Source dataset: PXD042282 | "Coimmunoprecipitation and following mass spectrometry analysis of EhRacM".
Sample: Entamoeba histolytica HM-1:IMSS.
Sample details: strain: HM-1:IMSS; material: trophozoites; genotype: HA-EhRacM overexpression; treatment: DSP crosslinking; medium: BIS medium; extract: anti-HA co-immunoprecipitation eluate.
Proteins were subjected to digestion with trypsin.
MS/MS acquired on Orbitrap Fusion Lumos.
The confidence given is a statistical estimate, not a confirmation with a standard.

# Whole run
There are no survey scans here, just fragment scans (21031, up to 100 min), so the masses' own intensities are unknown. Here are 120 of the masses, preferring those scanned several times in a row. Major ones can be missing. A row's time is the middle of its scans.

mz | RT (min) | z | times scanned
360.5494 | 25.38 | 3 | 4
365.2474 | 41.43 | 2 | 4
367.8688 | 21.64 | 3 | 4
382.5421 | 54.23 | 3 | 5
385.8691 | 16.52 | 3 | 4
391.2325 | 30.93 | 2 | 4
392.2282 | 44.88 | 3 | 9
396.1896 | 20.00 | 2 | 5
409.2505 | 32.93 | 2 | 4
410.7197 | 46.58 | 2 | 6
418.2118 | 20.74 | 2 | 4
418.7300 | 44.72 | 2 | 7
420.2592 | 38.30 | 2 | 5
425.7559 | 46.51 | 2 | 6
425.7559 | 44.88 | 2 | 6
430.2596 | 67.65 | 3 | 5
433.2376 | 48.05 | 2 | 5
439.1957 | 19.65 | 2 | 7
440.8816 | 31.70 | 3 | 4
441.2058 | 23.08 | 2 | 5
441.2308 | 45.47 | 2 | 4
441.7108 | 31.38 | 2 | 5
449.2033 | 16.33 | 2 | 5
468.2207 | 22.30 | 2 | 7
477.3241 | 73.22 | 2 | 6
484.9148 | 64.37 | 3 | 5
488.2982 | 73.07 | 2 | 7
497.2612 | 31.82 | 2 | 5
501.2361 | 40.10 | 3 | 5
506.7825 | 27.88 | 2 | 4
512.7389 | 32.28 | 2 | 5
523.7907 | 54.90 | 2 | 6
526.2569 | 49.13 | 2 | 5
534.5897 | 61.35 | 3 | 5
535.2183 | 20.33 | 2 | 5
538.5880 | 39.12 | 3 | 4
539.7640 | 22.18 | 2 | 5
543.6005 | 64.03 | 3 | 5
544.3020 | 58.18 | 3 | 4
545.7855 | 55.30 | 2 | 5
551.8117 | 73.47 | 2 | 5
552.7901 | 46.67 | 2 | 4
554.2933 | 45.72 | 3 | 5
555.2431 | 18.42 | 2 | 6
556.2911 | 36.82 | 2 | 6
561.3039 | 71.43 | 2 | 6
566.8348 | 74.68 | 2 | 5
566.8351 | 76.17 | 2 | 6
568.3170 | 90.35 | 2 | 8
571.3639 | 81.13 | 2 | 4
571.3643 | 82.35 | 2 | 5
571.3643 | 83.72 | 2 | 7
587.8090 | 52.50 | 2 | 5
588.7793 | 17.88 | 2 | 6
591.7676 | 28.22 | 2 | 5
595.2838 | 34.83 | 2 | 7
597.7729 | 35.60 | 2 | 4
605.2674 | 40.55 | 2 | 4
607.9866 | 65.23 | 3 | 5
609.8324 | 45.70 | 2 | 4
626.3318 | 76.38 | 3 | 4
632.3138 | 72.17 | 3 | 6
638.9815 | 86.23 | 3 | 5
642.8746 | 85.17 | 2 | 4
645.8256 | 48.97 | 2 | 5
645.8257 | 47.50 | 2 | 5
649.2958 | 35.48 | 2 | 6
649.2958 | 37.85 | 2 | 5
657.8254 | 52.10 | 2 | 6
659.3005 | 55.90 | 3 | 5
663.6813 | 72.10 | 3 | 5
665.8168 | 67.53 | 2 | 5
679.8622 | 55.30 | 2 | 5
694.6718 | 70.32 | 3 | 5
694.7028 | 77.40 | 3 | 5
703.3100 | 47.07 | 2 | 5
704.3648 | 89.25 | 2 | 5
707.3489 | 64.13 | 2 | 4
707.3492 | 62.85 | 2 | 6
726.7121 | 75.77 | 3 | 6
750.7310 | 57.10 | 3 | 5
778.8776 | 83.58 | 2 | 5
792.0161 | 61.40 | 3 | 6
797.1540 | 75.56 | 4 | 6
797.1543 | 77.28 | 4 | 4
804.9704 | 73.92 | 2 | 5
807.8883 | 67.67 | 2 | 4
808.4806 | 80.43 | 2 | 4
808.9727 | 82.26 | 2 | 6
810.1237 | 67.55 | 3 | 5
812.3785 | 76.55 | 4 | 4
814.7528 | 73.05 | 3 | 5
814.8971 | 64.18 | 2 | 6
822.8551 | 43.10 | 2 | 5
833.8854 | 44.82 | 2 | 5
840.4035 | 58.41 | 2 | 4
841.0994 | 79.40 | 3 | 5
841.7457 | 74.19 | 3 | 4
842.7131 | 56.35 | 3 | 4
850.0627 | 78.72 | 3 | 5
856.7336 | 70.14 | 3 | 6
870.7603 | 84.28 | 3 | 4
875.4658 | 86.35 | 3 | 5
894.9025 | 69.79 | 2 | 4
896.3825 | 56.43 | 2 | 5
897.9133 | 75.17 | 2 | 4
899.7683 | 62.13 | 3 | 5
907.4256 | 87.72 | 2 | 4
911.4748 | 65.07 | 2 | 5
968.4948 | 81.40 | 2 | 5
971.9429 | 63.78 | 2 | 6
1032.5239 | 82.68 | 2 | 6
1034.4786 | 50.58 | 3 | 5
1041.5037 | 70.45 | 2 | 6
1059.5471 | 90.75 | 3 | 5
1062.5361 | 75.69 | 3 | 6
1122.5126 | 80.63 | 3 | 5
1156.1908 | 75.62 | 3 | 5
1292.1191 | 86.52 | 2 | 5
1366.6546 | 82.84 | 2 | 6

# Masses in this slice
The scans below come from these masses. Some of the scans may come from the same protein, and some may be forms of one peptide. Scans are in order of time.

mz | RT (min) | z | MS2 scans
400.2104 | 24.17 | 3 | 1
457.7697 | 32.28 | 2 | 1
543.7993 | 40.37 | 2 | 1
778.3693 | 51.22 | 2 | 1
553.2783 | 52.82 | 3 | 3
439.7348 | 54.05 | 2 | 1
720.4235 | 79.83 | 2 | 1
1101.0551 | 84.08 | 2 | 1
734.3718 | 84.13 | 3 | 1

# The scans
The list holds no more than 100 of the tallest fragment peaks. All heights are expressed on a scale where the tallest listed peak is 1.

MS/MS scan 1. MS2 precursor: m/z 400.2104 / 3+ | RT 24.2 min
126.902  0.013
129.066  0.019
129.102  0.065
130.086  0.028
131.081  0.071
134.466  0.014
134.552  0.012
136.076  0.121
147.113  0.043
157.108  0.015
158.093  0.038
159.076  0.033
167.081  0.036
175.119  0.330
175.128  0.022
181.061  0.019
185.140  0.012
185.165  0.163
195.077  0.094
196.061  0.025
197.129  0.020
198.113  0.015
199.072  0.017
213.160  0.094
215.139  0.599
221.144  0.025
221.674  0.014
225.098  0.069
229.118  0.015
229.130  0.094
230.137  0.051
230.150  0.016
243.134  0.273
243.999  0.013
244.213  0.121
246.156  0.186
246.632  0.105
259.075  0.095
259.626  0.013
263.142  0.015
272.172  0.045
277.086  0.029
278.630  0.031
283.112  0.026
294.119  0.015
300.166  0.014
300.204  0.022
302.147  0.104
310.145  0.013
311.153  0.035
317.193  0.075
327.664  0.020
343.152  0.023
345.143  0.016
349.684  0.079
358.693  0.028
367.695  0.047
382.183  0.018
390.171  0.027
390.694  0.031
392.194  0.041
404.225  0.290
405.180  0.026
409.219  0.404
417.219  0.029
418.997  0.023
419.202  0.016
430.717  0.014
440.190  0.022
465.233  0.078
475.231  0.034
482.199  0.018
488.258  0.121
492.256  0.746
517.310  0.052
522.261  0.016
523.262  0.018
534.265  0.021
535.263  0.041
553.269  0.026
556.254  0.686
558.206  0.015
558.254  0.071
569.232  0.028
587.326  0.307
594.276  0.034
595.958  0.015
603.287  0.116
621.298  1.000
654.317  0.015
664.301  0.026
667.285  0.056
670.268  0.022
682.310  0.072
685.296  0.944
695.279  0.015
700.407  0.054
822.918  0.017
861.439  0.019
Top candidate: ISHSQELSAAR
Match probability: 90%
Peak identities:
y1-H2O: 157.108
y1-NH3: 158.093
y1: 175.119
y2-NH3: 229.130
y2: 246.156
y3-NH3: 300.166
y3: 317.193
y4: 404.225
y5: 517.310
y10-H2O++: 534.265
b5-H2O: 535.263
b5: 553.269
a6: 654.317
b6-H2O: 664.301
b6: 682.310
y8: 861.439

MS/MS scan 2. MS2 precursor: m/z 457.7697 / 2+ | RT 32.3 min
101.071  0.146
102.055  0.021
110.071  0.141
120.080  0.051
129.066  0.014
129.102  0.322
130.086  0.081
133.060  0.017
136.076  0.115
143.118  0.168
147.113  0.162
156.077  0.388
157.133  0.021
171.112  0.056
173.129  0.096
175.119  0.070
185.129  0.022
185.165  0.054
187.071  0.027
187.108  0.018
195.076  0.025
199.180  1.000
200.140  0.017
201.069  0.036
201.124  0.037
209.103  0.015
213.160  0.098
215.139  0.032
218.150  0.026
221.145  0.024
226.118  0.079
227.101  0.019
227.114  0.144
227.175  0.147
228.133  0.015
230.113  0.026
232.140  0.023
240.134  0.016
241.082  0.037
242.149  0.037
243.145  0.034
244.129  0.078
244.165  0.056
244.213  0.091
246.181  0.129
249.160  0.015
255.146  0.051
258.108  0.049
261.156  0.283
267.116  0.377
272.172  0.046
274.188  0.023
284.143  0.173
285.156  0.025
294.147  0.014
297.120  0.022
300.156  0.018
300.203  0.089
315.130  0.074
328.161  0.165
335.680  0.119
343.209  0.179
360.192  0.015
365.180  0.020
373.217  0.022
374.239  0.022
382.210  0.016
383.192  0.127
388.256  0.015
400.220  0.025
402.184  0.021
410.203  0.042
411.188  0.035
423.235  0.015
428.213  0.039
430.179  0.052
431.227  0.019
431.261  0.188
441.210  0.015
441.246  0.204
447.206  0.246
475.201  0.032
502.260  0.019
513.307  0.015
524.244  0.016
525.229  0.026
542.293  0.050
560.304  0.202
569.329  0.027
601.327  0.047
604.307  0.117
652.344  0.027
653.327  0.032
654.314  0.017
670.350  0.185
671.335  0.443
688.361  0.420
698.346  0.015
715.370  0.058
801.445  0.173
Top candidate: LIQEGINK
Match probability: 99%
Peak identities:
immonium Q: 101.071
immonium E: 102.055
y1-H2O: 129.102
y1-NH3: 130.086
y1: 147.113
a2: 199.180
b2: 227.175
y2-H2O: 243.145
y2-NH3: 244.129
y2: 261.156
GIN internal: 285.156
QEG-H2O internal: 297.120
EGI internal: 300.156
QEG internal: 315.130
y6-H2O++: 335.680
y3: 374.239
IQEG internal: 428.213
y4: 431.261
y5-H2O: 542.293
y5: 560.304
y6-H2O: 670.350
y6-NH3: 671.335
y6: 688.361
y7: 801.445

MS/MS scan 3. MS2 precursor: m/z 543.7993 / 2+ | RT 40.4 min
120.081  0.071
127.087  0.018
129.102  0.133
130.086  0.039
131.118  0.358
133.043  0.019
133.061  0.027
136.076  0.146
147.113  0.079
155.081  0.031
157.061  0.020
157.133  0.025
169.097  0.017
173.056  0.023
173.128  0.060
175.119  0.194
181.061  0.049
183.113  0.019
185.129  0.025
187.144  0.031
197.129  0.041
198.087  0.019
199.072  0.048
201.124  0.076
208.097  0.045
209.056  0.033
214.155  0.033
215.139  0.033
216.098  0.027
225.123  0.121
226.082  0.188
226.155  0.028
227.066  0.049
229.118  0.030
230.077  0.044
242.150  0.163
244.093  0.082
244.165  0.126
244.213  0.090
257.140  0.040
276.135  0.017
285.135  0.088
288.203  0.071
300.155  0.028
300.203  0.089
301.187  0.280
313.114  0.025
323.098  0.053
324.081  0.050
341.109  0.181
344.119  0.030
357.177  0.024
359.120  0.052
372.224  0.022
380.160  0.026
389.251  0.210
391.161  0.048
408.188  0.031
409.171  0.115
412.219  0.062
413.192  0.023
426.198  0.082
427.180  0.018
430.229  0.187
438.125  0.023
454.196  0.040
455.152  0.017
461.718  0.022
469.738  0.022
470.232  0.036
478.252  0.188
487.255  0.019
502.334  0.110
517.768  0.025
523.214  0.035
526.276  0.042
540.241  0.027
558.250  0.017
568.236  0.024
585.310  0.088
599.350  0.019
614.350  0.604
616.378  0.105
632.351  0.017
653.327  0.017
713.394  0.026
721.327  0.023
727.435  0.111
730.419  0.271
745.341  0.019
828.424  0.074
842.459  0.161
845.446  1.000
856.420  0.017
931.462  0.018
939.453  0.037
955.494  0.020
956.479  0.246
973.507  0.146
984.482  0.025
Top candidate: LQDNNITIR
Match probability: 99%
Peak identities:
y1: 175.119
a2: 214.155
b2-NH3: 225.123
b2: 242.150
y2: 288.203
DNN internal: 344.119
b3: 357.177
y3-NH3: 372.224
y3: 389.251
b4-NH3: 454.196
y8-H2O++: 478.252
y8++: 487.255
y4: 502.334
b5-NH3: 568.236
y5-NH3: 599.350
y5: 616.378
y6-NH3: 713.394
y6: 730.419
y7-NH3: 828.424
y7: 845.446
y8-H2O: 955.494
y8-NH3: 956.479
y8: 973.507
Looks chimeric with: ENDIAIEGPK (2+, m/z 543.28): y1 147.113, b2 244.093, y2 244.165, y3 301.187, b3 359.120, y4 430.229, y6 614.350, y7 727.435, y8 842.459

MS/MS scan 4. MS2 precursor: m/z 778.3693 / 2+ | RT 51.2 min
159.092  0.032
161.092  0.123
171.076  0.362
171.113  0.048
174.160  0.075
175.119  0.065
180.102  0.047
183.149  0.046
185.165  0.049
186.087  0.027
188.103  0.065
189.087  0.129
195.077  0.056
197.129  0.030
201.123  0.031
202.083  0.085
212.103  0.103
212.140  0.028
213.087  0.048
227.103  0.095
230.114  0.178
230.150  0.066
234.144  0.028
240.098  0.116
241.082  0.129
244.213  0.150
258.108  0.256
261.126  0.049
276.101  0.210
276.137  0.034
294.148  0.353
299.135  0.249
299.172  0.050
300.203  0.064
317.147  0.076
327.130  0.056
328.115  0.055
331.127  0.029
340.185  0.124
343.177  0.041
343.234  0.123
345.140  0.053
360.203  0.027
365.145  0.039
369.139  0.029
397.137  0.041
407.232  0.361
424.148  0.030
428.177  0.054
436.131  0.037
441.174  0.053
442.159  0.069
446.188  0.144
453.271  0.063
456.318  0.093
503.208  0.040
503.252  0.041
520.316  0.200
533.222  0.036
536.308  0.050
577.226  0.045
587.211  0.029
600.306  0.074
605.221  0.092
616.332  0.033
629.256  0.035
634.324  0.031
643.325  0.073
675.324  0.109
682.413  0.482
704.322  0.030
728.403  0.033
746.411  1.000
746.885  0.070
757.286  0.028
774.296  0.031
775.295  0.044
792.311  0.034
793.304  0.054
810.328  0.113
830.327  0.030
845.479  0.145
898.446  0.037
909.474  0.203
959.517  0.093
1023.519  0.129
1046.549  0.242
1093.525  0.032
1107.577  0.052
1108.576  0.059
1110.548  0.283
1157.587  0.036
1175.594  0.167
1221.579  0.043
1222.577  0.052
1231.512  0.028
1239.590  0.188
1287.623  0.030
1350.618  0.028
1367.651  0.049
Top candidate: STQESNYPEILM(ox)K
Match probability: 99%
Peak identities:
a2: 161.092
b2-H2O: 171.076
b2: 189.087
SN internal: 202.083
TQ-H2O internal: 212.103
PE internal: 227.103
TQ internal: 230.114
y2-CH4SO: 230.150
QE-H2O internal: 240.098
QE internal: 258.108
LM(ox) internal: 261.126
y2-H2O: 276.137
y2: 294.148
b3-H2O: 299.135
b3: 317.147
QES-H2O internal: 327.130
ESN internal: 331.127
PEI internal: 340.185
y3-CH4SO: 343.234
QES internal: 345.140
SNY internal: 365.145
y3: 407.232
b4-H2O: 428.177
b4: 446.188
PEIL internal: 453.271
y4-CH4SO: 456.318
y8-H2O++: 503.252
y4: 520.316
b5: 533.222
PEILM(ox) internal: 600.306
b6-H2O: 629.256
y11-H2O++: 675.324
y6-CH4SO: 682.413
y6-H2O: 728.403
y6: 746.411
b7-H2O: 792.311
b7-NH3: 793.304
b7: 810.328
y7-CH4SO: 845.479
y7: 909.474
y8-CH4SO: 959.517
y8: 1023.519
y9-CH4SO: 1046.549
y9-NH3: 1093.525
y9: 1110.548
y10-CH4SO: 1175.594
y10-H2O: 1221.579
y10-NH3: 1222.577
y10: 1239.590
y11-NH3: 1350.618
y11: 1367.651

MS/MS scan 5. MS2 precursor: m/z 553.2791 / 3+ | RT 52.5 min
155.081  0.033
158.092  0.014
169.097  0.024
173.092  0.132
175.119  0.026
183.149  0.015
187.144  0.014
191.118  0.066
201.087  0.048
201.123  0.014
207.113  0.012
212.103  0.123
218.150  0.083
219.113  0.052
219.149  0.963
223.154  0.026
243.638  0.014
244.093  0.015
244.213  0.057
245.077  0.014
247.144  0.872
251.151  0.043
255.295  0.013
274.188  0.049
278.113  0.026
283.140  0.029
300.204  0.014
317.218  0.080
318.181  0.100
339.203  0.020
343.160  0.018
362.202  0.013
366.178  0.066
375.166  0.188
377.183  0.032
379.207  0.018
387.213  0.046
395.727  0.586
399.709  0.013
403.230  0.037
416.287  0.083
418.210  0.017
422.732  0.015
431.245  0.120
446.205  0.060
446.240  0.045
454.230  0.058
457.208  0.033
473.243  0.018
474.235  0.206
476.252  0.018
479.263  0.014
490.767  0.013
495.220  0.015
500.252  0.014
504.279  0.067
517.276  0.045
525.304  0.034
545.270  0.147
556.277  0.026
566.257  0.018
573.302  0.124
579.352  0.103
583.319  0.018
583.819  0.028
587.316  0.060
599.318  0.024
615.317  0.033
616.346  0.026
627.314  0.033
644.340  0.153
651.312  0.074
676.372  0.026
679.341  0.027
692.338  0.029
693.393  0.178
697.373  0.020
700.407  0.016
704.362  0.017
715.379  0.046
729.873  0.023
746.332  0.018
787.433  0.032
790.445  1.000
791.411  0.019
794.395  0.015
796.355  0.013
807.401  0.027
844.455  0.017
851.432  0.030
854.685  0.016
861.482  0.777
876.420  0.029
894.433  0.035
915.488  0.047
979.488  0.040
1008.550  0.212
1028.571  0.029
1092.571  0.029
Top candidate: AEDIHIQSLM(ox)TEVR
Match probability: 90%
Peak identities:
y1-NH3: 158.092
a2: 173.092
y1: 175.119
b2: 201.087
y4-H2O++: 243.638
y2: 274.188
y3: 403.230
y4: 504.279
b5: 566.257
y10-CH4SO++: 583.319
y5-CH4SO: 587.316
y10++: 615.317
y5: 651.312
b6: 679.341
y7-CH4SO: 787.433
b7: 807.401
y7: 851.432
b8-H2O: 876.420
b8: 894.433
y8-CH4SO: 915.488
y8: 979.488
y9-CH4SO: 1028.571
y9: 1092.571

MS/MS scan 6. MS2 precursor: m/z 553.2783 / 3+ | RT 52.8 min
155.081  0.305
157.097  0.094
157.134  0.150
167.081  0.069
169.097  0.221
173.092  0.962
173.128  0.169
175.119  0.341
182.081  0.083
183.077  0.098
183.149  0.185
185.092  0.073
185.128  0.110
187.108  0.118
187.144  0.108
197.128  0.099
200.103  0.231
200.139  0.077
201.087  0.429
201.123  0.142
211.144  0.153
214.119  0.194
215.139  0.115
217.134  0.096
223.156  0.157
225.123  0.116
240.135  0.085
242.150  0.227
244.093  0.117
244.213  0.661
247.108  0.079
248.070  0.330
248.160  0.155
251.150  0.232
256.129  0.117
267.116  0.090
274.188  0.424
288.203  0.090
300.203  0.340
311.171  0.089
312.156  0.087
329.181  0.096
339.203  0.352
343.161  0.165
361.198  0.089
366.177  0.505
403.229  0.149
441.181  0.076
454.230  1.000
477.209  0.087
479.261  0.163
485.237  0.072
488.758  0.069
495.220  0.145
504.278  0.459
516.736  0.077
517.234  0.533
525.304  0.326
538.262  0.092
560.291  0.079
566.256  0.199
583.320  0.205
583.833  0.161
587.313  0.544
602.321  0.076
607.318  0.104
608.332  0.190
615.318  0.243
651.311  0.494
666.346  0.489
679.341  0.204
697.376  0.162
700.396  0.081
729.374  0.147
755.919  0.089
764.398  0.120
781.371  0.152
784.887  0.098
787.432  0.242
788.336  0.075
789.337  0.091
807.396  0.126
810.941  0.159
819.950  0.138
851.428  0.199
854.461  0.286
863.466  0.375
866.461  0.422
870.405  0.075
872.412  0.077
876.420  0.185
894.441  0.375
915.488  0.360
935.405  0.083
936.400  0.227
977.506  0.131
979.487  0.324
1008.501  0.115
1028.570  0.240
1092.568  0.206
The same precursor as scan 5 and at about the same time. Recurring here: that scan's y2, y3, y4, y5, y7, y8, y9 and y10++.
Top candidate: AEDIHIQSLM(ox)TEVR
Match probability: 99%
Peak identities:
a2: 173.092
y1: 175.119
b2-H2O: 183.077
b2: 201.087
y2: 274.188
IQS-H2O internal: 311.171
IQS internal: 329.181
DIH internal: 366.177
y3: 403.229
DIHI internal: 479.261
EDIH internal: 495.220
y4: 504.278
a5: 538.262
b5: 566.256
y10-CH4SO++: 583.320
y5-CH4SO: 587.313
y10++: 615.318
y5: 651.311
b6: 679.341
y12-CH4SO++: 697.376
y6-CH4SO: 700.396
y12++: 729.374
y6: 764.398
y13-H2O++: 784.887
y7-CH4SO: 787.432
b7: 807.396
y7: 851.428
b8-H2O: 876.420
y8-CH4SO: 915.488
y8: 979.487
y9-CH4SO: 1028.570
y9: 1092.568

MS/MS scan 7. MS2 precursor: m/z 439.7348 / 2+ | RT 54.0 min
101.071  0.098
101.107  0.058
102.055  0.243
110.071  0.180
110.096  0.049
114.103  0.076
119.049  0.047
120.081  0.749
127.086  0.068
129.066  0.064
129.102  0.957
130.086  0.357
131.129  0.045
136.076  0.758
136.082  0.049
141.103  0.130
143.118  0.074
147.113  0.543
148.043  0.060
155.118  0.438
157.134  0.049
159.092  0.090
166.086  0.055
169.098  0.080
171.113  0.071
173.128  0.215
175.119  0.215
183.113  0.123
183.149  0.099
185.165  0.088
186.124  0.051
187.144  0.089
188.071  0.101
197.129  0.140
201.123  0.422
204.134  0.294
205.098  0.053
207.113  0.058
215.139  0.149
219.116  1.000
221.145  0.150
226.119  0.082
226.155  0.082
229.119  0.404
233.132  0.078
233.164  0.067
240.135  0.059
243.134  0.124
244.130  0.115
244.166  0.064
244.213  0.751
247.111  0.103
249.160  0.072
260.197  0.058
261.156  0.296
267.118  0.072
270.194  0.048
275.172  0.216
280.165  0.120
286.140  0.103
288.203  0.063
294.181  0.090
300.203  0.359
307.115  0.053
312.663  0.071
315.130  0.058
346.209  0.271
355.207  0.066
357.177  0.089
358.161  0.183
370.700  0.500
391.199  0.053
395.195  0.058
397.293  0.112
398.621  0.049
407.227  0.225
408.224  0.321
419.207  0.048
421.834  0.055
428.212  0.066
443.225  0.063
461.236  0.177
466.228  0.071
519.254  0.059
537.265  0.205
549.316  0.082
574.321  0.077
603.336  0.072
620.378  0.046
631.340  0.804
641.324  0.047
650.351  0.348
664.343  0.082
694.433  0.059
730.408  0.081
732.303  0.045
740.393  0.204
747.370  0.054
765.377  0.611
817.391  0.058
Top candidate: IDLEFNK
Match probability: 98%
Peak identities:
immonium K: 101.107
immonium E: 102.055
immonium F: 120.081
y1-H2O: 129.102
y1-NH3: 130.086
y1: 147.113
a2: 201.123
b2: 229.119
y2-NH3: 244.130
y2: 261.156
DLE internal: 358.161
y3-NH3: 391.199
y3: 408.224
y4-H2O: 519.254
y4: 537.265
y5: 650.351
y6-H2O: 747.370
y6: 765.377

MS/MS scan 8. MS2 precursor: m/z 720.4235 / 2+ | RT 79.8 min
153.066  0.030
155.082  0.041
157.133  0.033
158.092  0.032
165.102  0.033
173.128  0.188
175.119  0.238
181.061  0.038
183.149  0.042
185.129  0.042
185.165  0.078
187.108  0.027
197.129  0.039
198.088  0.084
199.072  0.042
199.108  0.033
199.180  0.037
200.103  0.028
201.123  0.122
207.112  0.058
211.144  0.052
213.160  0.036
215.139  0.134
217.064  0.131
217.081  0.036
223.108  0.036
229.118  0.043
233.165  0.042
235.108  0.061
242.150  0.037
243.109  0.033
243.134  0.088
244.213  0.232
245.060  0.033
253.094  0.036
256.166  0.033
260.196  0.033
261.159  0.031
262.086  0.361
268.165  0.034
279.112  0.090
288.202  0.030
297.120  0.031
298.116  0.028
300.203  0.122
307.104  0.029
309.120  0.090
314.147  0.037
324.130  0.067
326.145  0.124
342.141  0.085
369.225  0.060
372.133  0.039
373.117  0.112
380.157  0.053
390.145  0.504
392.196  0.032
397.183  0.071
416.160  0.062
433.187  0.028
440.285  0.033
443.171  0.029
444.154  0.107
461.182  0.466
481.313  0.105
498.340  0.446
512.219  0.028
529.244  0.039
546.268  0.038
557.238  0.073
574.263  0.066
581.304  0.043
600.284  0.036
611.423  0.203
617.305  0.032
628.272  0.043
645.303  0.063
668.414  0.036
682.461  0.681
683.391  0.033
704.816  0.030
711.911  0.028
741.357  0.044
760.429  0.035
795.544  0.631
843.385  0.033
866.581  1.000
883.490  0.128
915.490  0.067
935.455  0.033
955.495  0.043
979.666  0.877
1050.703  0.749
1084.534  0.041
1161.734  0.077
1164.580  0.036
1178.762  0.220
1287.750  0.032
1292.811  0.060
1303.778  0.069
Top candidate: M(ox)NQALAIALPLIR
Match probability: 99%
Peak identities:
AL-CO internal: 157.133
y1-NH3: 158.092
y1: 175.119
LP-CO internal: 183.149
AL internal: 185.129
b2-CH4SO: 198.088
QA internal: 200.103
LP internal: 211.144
NQ internal: 243.109
b2-NH3: 245.060
ALA internal: 256.166
b2: 262.086
y2: 288.202
NQA internal: 314.147
b3-CH4SO: 326.145
b3-H2O: 372.133
b3-NH3: 373.117
b3: 390.145
b4-CH4SO: 397.183
a4: 433.187
b4-H2O: 443.171
b4-NH3: 444.154
b4: 461.182
y4-NH3: 481.313
y4: 498.340
a5: 546.268
b5-NH3: 557.238
b5: 574.263
b6-CH4SO: 581.304
y5: 611.423
a6: 617.305
b6-NH3: 628.272
b6: 645.303
y6: 682.461
parent-NH3++: 711.911
b7-NH3: 741.357
y7: 795.544
y8: 866.581
y9: 979.666
y10: 1050.703
y11-NH3: 1161.734
y11: 1178.762
y12: 1292.811

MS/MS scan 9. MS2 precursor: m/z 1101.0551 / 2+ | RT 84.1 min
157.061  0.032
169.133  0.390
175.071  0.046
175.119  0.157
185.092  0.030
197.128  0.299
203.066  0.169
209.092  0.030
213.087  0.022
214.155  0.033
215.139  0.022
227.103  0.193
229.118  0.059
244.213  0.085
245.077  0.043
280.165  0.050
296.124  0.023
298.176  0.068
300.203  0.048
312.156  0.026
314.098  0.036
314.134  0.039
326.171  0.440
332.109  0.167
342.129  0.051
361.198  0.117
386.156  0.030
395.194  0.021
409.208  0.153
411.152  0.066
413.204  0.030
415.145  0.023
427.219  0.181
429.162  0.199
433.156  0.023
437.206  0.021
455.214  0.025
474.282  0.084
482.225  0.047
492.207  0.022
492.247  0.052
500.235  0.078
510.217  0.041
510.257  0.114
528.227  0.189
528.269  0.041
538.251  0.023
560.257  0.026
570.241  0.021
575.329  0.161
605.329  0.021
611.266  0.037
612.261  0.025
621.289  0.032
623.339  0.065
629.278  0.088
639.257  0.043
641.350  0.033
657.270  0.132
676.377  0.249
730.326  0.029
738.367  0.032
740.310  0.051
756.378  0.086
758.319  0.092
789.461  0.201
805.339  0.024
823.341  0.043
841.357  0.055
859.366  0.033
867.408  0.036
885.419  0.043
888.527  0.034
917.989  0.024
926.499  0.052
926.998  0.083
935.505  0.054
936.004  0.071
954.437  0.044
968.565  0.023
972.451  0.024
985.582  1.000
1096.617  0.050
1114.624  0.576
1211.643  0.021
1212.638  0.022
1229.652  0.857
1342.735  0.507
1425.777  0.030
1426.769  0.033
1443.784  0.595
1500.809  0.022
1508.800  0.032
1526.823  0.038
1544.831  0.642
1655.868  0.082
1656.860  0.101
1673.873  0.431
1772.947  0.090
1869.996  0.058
Top candidate: SDEPVETTLDEPVLTTLWR
Match probability: 99%
Peak identities:
PV-CO internal: 169.133
a2: 175.071
y1: 175.119
PV internal: 197.128
b2: 203.066
EP-H2O internal: 209.092
TL internal: 215.139
EP internal: 227.103
VE internal: 229.118
DE internal: 245.077
b3-H2O: 314.098
EPV internal: 326.171
b3: 332.109
DEP internal: 342.129
y2: 361.198
b4-H2O: 411.152
PVET internal: 427.219
b4: 429.162
EPVE internal: 455.214
y3: 474.282
a5: 500.235
b5-H2O: 510.217
b5: 528.227
PVETT internal: 528.269
y4: 575.329
a6: 629.278
b6-H2O: 639.257
PVETTL internal: 641.350
b6: 657.270
y5: 676.377
a7: 730.326
b7-H2O: 740.310
b7: 758.319
y6: 789.461
b8-H2O: 841.357
b8: 859.366
y7: 888.527
y16-H2O++: 926.499
y16-H2O++ iso1: 926.998
y16++: 935.505
y16++ iso1: 936.004
b9-H2O: 954.437
y8-NH3: 968.565
b9: 972.451
y8: 985.582
y9-H2O: 1096.617
y9: 1114.624
y10-H2O: 1211.643
y10-H2O iso1: 1212.638
y10: 1229.652
y11: 1342.735
y12-H2O: 1425.777
y12-NH3: 1426.769
y12: 1443.784
y13-H2O: 1526.823
y13: 1544.831
y14-H2O: 1655.868
y14-NH3: 1656.860
y14: 1673.873
y15: 1772.947
y16: 1869.996

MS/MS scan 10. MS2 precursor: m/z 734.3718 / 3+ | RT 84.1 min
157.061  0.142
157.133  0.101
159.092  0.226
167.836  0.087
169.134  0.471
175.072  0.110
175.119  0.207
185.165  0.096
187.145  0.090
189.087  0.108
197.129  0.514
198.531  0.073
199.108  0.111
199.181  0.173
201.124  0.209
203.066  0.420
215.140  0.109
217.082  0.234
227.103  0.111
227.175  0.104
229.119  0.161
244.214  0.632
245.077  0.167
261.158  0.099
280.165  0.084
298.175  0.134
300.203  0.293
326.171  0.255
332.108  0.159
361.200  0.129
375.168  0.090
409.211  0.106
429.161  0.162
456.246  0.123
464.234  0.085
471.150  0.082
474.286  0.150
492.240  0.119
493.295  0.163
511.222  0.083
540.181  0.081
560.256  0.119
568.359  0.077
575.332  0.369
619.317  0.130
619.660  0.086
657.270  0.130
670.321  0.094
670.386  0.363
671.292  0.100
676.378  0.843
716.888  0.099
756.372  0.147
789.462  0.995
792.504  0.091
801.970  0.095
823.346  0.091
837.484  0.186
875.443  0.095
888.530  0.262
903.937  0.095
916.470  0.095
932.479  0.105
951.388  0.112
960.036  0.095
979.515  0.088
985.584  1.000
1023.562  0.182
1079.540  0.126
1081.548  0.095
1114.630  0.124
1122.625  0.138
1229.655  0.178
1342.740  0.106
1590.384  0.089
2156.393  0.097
Same neutral mass as scan 9, in a different charge state and at about the same time. Shared peaks include that scan's y4, y5, y6, y7, y8, y9, y10 and y11.
Top candidate: SDEPVETTLDEPVLTTLWR
Match probability: 99%
Peak identities:
immonium W: 159.092
PV-CO internal: 169.134
a2: 175.072
y1: 175.119
TL-CO internal: 187.145
PV internal: 197.129
EP-CO internal: 199.108
VE-CO internal: 201.124
b2: 203.066
TL internal: 215.140
DE-CO internal: 217.082
EP internal: 227.103
VE internal: 229.119
DE internal: 245.077
EPV internal: 326.171
b3: 332.108
y2: 361.200
b4: 429.161
y3: 474.286
y8++: 493.295
y4: 575.332
b6: 657.270
y5: 676.378
y6: 789.462
y7: 888.530
y8: 985.584
y9: 1114.630
y10: 1229.655
y11: 1342.740

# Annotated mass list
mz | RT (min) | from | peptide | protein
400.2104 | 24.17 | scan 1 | ISHSQELSAAR | Vacuolar ATP synthase subunit E, putative (C4LV37)
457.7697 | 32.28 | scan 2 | LIQEGINK | Vacuolar ATP synthase subunit E, putative (C4LV37)
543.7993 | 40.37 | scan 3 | LQDNNITIR | Vacuolar ATP synthase subunit E, putative (C4LV37)
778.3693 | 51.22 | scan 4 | STQESNYPEILM(ox)K | Vacuolar ATP synthase subunit E, putative (C4LV37)
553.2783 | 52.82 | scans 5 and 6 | AEDIHIQSLM(ox)TEVR | Vacuolar ATP synthase subunit E, putative (C4LV37)
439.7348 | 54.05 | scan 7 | IDLEFNK | Vacuolar ATP synthase subunit E, putative (C4LV37)
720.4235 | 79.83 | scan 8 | M(ox)NQALAIALPLIR | Vacuolar ATP synthase subunit E, putative (C4LV37)
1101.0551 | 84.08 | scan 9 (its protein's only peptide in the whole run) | SDEPVETTLDEPVLTTLWR | Protein YIPF (C4LUX9) (rests on one peptide)
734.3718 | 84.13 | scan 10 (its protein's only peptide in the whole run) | SDEPVETTLDEPVLTTLWR | Protein YIPF (C4LUX9) (rests on one peptide)

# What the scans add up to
- Scans 1, 2, 3, 4, 5, 6, 7 and 8: 7 peptides of Vacuolar ATP synthase subunit E, putative (EHI_182560, C4LV37). These scans cover residues 51-57, 68-78, 84-97, 103-132 and 192-204 of its 218 residues.